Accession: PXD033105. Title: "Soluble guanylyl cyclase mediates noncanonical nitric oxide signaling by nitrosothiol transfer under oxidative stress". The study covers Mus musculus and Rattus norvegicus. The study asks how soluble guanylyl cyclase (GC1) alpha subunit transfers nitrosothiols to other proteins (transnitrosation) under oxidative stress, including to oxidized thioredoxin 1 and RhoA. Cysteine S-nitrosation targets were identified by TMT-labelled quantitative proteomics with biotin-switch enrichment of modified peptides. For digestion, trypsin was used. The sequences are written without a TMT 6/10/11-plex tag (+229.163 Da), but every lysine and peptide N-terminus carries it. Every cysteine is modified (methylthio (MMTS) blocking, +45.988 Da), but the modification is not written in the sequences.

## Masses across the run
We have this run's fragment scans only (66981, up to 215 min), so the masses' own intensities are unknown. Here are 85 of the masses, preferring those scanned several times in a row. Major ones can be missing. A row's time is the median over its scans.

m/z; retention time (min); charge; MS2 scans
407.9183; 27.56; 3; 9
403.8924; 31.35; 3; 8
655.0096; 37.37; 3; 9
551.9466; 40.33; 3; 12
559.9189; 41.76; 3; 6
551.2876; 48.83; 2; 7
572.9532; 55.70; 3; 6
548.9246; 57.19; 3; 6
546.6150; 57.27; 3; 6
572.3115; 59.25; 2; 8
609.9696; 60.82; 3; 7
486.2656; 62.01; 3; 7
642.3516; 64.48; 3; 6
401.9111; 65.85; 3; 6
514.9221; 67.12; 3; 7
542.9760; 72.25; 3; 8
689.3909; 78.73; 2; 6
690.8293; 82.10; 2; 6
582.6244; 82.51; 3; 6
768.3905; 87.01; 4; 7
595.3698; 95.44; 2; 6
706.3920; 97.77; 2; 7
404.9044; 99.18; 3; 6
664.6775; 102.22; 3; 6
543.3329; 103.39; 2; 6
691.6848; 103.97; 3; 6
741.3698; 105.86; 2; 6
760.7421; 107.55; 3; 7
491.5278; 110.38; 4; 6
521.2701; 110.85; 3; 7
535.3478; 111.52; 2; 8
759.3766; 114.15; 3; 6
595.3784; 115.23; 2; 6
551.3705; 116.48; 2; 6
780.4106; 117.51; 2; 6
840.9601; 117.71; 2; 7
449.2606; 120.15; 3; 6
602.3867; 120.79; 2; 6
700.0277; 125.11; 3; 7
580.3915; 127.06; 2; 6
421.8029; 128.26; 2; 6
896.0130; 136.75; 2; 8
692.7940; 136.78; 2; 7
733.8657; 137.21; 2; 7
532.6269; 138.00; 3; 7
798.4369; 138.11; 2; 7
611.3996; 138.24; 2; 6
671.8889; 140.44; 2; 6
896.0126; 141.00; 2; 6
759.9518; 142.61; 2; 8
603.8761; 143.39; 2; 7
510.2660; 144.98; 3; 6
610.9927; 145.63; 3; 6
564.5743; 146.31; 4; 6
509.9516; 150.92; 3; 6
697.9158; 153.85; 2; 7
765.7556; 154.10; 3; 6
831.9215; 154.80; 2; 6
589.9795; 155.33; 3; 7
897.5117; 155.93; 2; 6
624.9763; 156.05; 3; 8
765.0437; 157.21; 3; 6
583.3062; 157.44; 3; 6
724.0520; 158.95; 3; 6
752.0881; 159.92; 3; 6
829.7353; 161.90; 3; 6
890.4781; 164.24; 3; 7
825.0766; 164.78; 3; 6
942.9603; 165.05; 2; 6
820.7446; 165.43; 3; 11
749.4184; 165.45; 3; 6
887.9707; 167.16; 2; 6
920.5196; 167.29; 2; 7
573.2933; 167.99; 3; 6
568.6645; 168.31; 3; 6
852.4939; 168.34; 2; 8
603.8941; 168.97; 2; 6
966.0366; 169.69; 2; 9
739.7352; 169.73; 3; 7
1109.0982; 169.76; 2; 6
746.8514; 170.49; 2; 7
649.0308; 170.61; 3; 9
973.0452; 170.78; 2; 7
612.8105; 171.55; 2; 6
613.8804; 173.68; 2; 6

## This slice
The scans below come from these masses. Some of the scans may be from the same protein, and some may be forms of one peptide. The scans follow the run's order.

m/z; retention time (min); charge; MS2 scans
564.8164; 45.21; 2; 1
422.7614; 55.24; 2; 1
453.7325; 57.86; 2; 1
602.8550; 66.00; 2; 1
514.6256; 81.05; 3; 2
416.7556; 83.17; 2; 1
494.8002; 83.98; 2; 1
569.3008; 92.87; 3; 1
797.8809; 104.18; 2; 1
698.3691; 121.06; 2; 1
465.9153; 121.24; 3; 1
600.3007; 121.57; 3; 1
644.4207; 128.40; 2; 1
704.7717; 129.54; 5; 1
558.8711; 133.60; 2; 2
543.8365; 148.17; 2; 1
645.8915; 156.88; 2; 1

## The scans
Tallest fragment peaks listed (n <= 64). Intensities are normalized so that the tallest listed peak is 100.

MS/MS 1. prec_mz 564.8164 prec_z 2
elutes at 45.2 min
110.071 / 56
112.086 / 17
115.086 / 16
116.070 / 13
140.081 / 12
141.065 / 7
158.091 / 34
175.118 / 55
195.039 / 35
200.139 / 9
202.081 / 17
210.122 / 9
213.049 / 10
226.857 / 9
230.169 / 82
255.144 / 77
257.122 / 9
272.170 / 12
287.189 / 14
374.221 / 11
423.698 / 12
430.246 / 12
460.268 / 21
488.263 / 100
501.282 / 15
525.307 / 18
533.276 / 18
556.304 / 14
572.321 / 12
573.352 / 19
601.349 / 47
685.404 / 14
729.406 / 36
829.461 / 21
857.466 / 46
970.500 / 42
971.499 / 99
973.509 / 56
Peak labels: y1 = 175.118, y2 = 272.170, b1 = 287.189, b2 = 374.221, b3 = 488.263, b4 = 601.349, b5 = 729.406, b6 = 857.466, y1-NH3 = 158.091, y2-NH3 = 255.144, a3 = 460.268, a4 = 573.352, precursor-NH3(2+) = 556.304, internal SN = 202.081, internal QQ = 257.122, imm. R-NH3 = 112.086, intact tag = 230.169
Peptide candidates: {"GSNLQQPR": "almost certain, 99%"}

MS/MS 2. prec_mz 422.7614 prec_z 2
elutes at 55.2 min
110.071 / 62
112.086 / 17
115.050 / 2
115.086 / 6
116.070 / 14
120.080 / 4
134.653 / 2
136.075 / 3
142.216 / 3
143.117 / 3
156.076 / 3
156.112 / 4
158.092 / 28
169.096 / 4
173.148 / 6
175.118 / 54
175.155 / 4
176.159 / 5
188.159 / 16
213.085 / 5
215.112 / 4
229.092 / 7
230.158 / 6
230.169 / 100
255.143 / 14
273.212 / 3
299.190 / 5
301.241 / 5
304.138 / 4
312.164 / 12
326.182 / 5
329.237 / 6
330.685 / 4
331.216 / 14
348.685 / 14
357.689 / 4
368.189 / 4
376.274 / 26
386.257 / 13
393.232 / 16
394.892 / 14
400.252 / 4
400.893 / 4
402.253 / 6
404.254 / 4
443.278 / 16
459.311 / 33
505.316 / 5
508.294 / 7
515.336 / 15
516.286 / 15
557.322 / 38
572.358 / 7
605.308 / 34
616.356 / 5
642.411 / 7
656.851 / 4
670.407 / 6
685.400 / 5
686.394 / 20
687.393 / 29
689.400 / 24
Peak labels: no assignments
Peptide candidates: none found

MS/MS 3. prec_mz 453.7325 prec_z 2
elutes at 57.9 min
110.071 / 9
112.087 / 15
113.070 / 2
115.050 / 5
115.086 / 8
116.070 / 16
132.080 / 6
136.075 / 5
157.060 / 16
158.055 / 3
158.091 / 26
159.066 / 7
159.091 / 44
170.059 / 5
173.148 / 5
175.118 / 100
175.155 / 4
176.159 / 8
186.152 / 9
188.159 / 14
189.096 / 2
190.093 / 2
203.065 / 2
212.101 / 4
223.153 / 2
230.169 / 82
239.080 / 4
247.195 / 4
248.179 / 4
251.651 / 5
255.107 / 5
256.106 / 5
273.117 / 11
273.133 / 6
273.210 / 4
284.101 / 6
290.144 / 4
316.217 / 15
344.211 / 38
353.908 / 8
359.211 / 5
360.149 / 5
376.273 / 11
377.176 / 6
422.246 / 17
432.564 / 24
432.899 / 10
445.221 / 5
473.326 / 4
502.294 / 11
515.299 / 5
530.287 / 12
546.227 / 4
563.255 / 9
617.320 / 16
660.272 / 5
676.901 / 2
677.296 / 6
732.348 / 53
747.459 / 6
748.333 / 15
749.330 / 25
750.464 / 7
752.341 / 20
Peak labels: no assignments
Peptide candidates: no confident match

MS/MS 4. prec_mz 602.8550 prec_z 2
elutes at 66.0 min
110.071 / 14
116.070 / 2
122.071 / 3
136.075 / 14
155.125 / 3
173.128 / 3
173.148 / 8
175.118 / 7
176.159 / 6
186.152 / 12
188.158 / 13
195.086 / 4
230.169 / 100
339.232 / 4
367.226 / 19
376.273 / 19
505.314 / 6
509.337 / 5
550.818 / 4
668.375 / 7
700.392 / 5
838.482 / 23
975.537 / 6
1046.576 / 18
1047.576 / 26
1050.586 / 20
Peak labels: no assignments
Peptide candidates: no peptide assigned

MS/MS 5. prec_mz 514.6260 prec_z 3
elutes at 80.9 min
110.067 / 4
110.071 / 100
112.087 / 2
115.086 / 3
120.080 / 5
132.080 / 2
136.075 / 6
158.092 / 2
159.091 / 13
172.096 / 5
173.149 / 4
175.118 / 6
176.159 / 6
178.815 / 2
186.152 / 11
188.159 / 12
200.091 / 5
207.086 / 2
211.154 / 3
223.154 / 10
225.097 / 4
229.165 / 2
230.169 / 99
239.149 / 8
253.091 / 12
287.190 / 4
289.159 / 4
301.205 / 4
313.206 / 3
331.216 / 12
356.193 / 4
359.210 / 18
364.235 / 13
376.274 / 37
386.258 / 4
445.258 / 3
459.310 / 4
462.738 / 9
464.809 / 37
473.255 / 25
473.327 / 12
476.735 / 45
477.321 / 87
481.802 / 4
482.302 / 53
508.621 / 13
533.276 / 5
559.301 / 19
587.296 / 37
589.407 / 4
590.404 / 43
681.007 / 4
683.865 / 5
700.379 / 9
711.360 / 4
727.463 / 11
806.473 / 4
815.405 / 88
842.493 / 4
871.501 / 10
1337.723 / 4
Peak labels: y1 = 376.274, y2 = 477.321, y3 = 590.404, y4 = 727.463, y4(2+) = 364.235, y5 = 842.493, b1 = 359.210, b2 = 473.255, b3 = 587.296, b4 = 700.379, b5 = 815.405, b6(2+) = 476.735, b7(2+) = 533.276, y2-H2O = 459.310, y3-NH3(2+) = 287.190, a1 = 331.216, a2 = 445.258, a3 = 559.301, precursor-H2O(3+) = 508.621, internal DH-CO = 225.097, internal DH = 253.091, imm. H = 110.071, intact tag = 230.169
Peptide candidates: {"ENNIDHITK": "almost certain, 99%"}

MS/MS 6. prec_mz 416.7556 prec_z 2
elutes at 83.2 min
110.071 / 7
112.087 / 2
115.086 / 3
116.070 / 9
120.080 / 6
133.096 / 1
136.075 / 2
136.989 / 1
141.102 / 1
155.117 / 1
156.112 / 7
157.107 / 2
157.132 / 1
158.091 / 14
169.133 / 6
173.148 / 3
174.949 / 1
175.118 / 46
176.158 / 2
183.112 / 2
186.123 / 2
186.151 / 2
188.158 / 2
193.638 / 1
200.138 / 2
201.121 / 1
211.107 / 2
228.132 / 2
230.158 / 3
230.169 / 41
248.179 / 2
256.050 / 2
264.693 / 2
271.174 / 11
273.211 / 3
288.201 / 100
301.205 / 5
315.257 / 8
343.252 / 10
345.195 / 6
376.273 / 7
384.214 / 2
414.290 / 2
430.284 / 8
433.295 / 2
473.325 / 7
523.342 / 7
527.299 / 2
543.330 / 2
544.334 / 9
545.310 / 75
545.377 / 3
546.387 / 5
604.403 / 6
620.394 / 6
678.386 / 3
Peak labels: no assignments
Peptide candidates: unassigned

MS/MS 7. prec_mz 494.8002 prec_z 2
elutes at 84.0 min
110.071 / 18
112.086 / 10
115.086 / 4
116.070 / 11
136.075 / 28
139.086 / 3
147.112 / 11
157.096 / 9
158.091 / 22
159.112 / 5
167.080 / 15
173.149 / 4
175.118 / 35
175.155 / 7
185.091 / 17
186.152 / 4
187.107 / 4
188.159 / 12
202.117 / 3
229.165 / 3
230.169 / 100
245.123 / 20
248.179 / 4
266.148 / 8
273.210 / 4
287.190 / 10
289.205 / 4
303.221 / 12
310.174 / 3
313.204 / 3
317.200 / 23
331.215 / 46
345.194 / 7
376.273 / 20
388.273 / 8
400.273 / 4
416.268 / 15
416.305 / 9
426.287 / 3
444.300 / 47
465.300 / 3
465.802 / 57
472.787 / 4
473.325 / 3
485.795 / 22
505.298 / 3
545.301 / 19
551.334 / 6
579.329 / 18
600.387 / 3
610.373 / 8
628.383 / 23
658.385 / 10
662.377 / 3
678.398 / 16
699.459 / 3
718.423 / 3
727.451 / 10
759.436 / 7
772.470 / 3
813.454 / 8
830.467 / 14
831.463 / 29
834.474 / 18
Peak labels: y1 = 175.118, y5 = 545.301, y6 = 658.385, b1 = 331.215, b2 = 444.300, b4 = 628.383, b5 = 727.451, y1-NH3 = 158.091, y2-NH3 = 245.123, b2-H2O = 426.287, b4-H2O = 610.373, a1 = 303.221, a2 = 416.305, a4 = 600.387, a5 = 699.459, precursor-H2O(2+) = 485.795, imm. R-NH3 = 112.086, intact tag = 230.169
Peptide candidates: {"TLPSVSR": "highly likely, 95%"}

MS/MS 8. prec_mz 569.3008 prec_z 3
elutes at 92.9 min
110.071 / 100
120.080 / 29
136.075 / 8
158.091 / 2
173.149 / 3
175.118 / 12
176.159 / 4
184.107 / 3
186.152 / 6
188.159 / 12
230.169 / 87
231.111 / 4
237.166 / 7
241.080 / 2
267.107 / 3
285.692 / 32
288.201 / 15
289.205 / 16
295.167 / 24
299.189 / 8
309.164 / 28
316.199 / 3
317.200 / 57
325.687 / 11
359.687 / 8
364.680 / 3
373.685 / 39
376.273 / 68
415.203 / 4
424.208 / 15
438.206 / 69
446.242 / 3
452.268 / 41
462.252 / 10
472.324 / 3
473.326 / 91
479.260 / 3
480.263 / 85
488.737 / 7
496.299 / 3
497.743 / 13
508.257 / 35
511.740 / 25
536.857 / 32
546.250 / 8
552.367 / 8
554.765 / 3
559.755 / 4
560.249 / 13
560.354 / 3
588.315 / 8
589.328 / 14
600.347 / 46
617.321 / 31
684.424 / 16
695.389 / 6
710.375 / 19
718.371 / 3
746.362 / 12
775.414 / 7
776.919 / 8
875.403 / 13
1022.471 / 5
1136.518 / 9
Peak labels: y1 = 376.273, y2 = 473.326, y2(2+) = 237.166, y3(2+) = 285.692, y4 = 684.424, b1 = 317.200, b2 = 480.263, b3 = 617.321, b3(2+) = 309.164, b4 = 746.362, b4(2+) = 373.685, b5 = 875.403, b5(2+) = 438.206, b6 = 1022.471, b6(2+) = 511.740, b7 = 1136.518, y3-H2O = 552.367, b2-H2O = 462.252, b4-H2O(2+) = 364.680, b7-H2O(2+) = 559.755, b7-NH3(2+) = 560.249, a1 = 289.205, a2 = 452.268, a3 = 589.328, a4 = 718.371, internal HE = 267.107, imm. H = 110.071, imm. F = 120.080, imm. Y = 136.075, intact tag = 230.169
Peptide candidates: {"SYHEEFNPPK": "almost certain, 99%"}

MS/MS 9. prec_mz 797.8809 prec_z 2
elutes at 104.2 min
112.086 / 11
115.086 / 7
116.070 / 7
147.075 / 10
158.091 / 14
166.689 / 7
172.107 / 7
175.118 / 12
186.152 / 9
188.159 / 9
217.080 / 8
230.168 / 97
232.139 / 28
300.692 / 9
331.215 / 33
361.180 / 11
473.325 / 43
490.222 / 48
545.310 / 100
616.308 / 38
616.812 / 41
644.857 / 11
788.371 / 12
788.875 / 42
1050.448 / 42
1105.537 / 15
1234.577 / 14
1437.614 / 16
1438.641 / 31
Peak labels: y1 = 175.118, y2 = 232.139, y3 = 361.180, y4 = 490.222, y9 = 1050.448, b1 = 331.215, b3 = 545.310, b8 = 1105.537, b9 = 1234.577, y1-NH3 = 158.091, precursor-H2O(2+) = 788.875, internal TD = 217.080, imm. R-NH3 = 112.086, intact tag = 230.168
Peptide candidates: {"TVDVNMTDEEGR": "almost certain, 99%"}

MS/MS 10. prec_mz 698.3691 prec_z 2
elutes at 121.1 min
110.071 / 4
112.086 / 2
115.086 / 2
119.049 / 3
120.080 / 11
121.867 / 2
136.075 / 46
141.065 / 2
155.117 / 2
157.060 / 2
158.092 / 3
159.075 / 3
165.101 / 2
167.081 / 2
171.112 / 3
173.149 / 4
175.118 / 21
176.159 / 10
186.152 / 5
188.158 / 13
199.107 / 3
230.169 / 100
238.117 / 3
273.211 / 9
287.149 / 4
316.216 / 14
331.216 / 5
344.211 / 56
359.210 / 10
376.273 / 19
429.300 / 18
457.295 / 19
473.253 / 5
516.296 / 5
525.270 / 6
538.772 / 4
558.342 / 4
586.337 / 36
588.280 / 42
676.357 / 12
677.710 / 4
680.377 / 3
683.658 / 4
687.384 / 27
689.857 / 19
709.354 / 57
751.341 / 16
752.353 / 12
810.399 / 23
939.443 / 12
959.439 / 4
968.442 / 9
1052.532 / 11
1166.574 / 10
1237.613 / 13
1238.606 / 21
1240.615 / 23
Peak labels: y1 = 376.273, y2 = 525.270, y4 = 709.354, y5 = 810.399, y6 = 939.443, y7 = 1052.532, b1 = 344.211, b2 = 457.295, b3 = 586.337, b4 = 687.384, a1 = 316.216, a2 = 429.300, a3 = 558.342, precursor-NH3(2+) = 689.857, internal TP-CO = 171.112, internal TP = 199.107, intact tag = 230.169
Peptide candidates: {"NLETPSCK": "almost certain, 99%"}

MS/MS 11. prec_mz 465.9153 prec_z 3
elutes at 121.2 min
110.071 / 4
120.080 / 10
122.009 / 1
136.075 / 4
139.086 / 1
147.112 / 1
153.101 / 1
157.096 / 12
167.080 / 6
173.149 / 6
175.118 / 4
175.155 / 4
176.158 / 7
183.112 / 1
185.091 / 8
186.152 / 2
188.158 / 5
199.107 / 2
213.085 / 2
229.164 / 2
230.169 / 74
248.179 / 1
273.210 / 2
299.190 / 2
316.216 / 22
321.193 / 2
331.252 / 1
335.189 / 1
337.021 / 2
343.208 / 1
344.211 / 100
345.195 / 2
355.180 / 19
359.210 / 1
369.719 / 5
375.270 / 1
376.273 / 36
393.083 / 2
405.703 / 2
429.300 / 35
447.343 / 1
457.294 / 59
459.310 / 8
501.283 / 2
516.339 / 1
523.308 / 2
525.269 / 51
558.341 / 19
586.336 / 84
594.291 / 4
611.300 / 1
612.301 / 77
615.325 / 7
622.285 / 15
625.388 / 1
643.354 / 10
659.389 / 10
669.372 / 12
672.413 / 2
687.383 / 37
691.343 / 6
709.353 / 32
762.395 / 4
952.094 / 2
Same neutral mass as scan 10, at another charge and at about the same time. Recurring here: scan 10's b1, b2, b3, b4, y1, y2 and y4.
Peak labels: y1 = 376.273, y2 = 525.269, y3 = 612.301, y4 = 709.353, y4(2+) = 355.180, y5(2+) = 405.703, b1 = 344.211, b2 = 457.294, b3 = 586.336, b4 = 687.383, y3-H2O = 594.291, y4-H2O = 691.343, b4-H2O = 669.372, a1 = 316.216, a2 = 429.300, a3 = 558.341, a4 = 659.389, internal PS-CO = 157.096, internal PS-H2O = 167.080, internal PS = 185.091, internal TP = 199.107, intact tag = 230.169
Peptide candidates: {"NLETPSCK": "almost certain, 99%"}

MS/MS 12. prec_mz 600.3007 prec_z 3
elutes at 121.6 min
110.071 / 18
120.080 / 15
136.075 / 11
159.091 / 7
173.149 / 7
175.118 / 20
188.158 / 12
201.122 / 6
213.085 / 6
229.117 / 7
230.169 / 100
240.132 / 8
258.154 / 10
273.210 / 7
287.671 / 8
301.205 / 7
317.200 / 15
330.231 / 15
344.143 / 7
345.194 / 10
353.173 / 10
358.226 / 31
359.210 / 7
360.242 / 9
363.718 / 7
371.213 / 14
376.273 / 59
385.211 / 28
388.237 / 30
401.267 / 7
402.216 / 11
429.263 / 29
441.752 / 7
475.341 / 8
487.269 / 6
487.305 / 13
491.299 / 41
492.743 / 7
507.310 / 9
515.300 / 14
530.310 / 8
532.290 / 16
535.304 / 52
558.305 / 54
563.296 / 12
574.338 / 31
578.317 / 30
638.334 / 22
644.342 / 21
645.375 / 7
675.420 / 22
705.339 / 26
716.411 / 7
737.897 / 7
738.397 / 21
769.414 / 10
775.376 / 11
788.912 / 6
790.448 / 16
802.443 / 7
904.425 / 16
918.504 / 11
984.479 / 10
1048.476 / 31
Peak labels: y1 = 376.273, y2 = 491.299, y3 = 638.334, b1 = 358.226, b2 = 429.263, b3 = 558.305, b4 = 705.339, b7 = 1048.476, y3-CH4SO = 574.338, y5-CH4SO = 802.443, b7-CH4SO = 984.479, a1 = 330.231, a2 = 401.267, a3 = 530.310, internal LDD = 344.143, intact tag = 230.169
Peptide candidates: {"QAEM(+15.99)LDDLM(+15.99)DK": "almost certain, 99%"}

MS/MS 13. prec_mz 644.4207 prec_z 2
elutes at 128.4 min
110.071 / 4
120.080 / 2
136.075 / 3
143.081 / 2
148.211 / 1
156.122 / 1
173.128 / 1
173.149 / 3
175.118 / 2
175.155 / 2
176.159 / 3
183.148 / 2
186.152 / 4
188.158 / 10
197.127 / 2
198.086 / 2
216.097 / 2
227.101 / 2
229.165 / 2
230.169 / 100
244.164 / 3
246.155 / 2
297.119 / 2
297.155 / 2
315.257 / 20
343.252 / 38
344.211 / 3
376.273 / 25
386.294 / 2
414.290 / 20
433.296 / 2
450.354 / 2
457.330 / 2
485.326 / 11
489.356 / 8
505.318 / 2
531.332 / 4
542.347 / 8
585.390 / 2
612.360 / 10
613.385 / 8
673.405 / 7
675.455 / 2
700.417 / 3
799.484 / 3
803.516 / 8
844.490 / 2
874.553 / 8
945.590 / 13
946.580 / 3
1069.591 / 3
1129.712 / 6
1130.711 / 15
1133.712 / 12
Peak labels: y1 = 376.273, y2 = 489.356, y4 = 675.455, y6 = 803.516, y7 = 874.553, y8 = 945.590, b1 = 343.252, b2 = 414.290, b3 = 485.326, b4 = 542.347, b5 = 613.385, b6 = 700.417, b7 = 799.484, a1 = 315.257, a2 = 386.294, a3 = 457.330, a5 = 585.390, internal AA = 143.081, internal GAS-H2O = 198.086, internal GAS = 216.097, intact tag = 230.169
Peptide candidates: {"LAAGASVLK": "almost certain, 99%"}

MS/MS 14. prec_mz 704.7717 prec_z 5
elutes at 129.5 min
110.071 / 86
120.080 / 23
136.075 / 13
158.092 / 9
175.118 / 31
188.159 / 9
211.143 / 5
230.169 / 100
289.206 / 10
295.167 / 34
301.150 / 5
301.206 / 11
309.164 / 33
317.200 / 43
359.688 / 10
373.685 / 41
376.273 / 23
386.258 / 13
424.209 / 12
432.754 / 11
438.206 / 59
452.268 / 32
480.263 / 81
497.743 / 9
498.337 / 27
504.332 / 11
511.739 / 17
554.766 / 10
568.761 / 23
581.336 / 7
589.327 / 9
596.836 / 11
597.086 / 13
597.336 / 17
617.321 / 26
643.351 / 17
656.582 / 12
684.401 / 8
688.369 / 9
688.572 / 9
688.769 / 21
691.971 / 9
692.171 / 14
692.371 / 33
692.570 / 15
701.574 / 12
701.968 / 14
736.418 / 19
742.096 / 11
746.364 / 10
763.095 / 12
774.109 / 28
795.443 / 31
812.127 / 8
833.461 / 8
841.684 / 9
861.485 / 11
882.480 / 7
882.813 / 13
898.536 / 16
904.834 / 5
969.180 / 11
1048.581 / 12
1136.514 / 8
Compared with scan 8, the neutral mass is about 1813.94 Da heavier. Shared peaks include scan 8's b2, b3, b3(2+), b4, b4(2+), b5(2+), b6(2+) and b7.
Peak labels: y1 = 175.118, y4 = 498.337, y6 = 684.401, y8 = 898.536, y16(3+) = 763.095, y17(3+) = 795.443, y18(3+) = 833.461, y19(3+) = 882.480, b1 = 317.200, b2 = 480.263, b3 = 617.321, b3(2+) = 309.164, b4 = 746.364, b4(2+) = 373.685, b5(2+) = 438.206, b6(2+) = 511.739, b7 = 1136.514, b7(2+) = 568.761, y1-NH3 = 158.092, a1 = 289.206, a2 = 452.268, a3 = 589.327, precursor-CH4SO(5+) = 691.971, internal PL = 211.143, imm. H = 110.071, imm. F = 120.080, imm. Y = 136.075, intact tag = 230.169, precursor-CH4SO(5+) M+1 = 692.171, precursor-CH4SO(5+) M+2 = 692.371, precursor-CH4SO(5+) M+3 = 692.570, y19(3+) M+1 = 882.813
Peptide candidates: {"SYHEEFNPPKEAM(+15.99)KDDITGEPLIR": "almost certain, 99%"}

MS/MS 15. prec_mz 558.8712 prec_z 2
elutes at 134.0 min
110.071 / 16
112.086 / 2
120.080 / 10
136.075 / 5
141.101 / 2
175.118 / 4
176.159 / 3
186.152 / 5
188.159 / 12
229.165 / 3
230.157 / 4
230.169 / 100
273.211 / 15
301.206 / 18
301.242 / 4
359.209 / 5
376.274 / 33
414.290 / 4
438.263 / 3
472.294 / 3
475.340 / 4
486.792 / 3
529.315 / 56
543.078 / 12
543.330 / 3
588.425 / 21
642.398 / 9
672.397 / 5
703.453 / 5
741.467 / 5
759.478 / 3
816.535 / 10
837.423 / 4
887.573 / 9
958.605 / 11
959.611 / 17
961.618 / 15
Peak labels: no assignments
Peptide candidates: no peptide assigned

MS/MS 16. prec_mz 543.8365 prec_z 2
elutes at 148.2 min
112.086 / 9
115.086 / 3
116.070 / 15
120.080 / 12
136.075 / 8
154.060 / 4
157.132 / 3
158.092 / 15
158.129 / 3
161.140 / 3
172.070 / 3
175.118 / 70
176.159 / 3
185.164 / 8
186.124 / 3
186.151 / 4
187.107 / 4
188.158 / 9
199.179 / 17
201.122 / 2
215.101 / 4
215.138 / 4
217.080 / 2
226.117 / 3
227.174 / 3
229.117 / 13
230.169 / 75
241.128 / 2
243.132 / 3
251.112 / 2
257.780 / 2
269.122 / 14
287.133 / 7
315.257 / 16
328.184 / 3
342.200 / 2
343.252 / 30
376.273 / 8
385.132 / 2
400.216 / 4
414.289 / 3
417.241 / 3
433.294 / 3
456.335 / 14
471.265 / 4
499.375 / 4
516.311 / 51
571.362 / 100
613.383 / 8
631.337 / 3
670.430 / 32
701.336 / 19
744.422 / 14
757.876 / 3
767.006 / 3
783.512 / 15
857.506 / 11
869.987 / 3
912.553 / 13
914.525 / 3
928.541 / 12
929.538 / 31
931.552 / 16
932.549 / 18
Peak labels: y1 = 175.118, y3 = 417.241, y4 = 516.311, y5 = 631.337, y6 = 744.422, b1 = 343.252, b2 = 456.335, b3 = 571.362, b4 = 670.430, b5 = 783.512, b6 = 912.553, y1-NH3 = 158.092, y2-NH3 = 287.133, y3-NH3 = 400.216, a1 = 315.257, internal DV-CO = 187.107, internal ID-CO = 201.122, internal DV = 215.101, internal IE-CO = 215.138, internal ID = 229.117, internal IE = 243.132, internal IDV = 328.184, internal VIE = 342.200, imm. R-NH3 = 112.086, intact tag = 230.169
Peptide candidates: {"LIDVIER": "highly likely, 95%", "LLDVLER": "less likely, 5%"}
These differ only by I and L, which have the same mass.

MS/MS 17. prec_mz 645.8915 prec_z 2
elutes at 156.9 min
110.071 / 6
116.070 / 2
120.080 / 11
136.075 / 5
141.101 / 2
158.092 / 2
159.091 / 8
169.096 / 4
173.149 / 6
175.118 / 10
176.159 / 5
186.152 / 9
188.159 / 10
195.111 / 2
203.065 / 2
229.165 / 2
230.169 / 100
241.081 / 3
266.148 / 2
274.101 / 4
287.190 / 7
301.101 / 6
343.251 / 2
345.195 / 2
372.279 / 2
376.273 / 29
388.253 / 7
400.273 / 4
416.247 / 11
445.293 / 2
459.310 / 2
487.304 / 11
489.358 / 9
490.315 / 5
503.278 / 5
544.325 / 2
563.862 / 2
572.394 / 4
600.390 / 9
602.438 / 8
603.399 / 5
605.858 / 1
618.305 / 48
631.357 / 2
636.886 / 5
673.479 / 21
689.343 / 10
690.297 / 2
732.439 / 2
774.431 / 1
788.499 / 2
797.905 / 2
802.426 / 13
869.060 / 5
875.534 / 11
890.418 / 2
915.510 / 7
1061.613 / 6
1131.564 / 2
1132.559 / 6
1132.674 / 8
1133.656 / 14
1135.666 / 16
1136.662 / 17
Peak labels: y1 = 376.273, y2 = 489.358, y3 = 602.438, y4 = 673.479, y5 = 788.499, y6 = 875.534, b1 = 416.247, b2 = 503.278, b3 = 618.305, b4 = 689.343, b5 = 802.426, b6 = 915.510, a1 = 388.253, a5 = 774.431, precursor-H2O(2+) = 636.886, internal SDA = 274.101, imm. W = 159.091, intact tag = 230.169
Peptide candidates: {"WSDALIK": "almost certain, 99%"}

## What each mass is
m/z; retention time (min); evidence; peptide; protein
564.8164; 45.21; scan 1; GSNLQQPR; Gask1b
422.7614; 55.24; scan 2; unknown; -
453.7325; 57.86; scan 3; unknown; -
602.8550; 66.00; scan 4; unknown; -
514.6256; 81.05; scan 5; ENNIDHITK; Acbd6
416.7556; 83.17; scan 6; unknown; -
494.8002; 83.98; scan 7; TLPSVSR; Gask1b
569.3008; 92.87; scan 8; SYHEEFNPPK; Ak2
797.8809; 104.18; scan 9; TVDVNMTDEEGR; Acbd6
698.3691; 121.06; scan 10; NLETPSCK; Ak2
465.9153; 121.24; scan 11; NLETPSCK; Ak2
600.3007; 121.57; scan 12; QAEM(+15.99)LDDLM(+15.99)DK; Ak2
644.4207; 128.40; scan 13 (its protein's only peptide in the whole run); LAAGASVLK; Sh3bp1 (rests on one peptide)
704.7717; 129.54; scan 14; SYHEEFNPPKEAM(+15.99)KDDITGEPLIR; Ak2
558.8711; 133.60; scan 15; unknown; -
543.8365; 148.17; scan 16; LIDVIER; Gask1b (or a close relative)
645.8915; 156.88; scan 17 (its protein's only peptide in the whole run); WSDALIK; Kif13a (rests on one peptide)

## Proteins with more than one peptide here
- Scans 1, 7 and 16: 3 peptides of Golgi-associated kinase 1B (Gask1b, Q6P7B4, Rattus norvegicus). These scans cover residues 189-196, 288-294 and 489-495 of its 516 residues. 1 of the peptides could also come from a close relative.
- Scans 5 and 9: 2 peptides of Acyl-CoA-binding domain-containing protein 6 (Acbd6, Q5RJK8, Rattus norvegicus). These scans cover residues 168-176 and 182-193 of its 282 residues.
- Scans 8, 10, 11, 12 and 14: 4 peptides of Adenylate kinase 2, mitochondrial (Ak2, P29410, Rattus norvegicus). These scans cover residues 86-93, 107-117 and 151-174 of its 239 residues.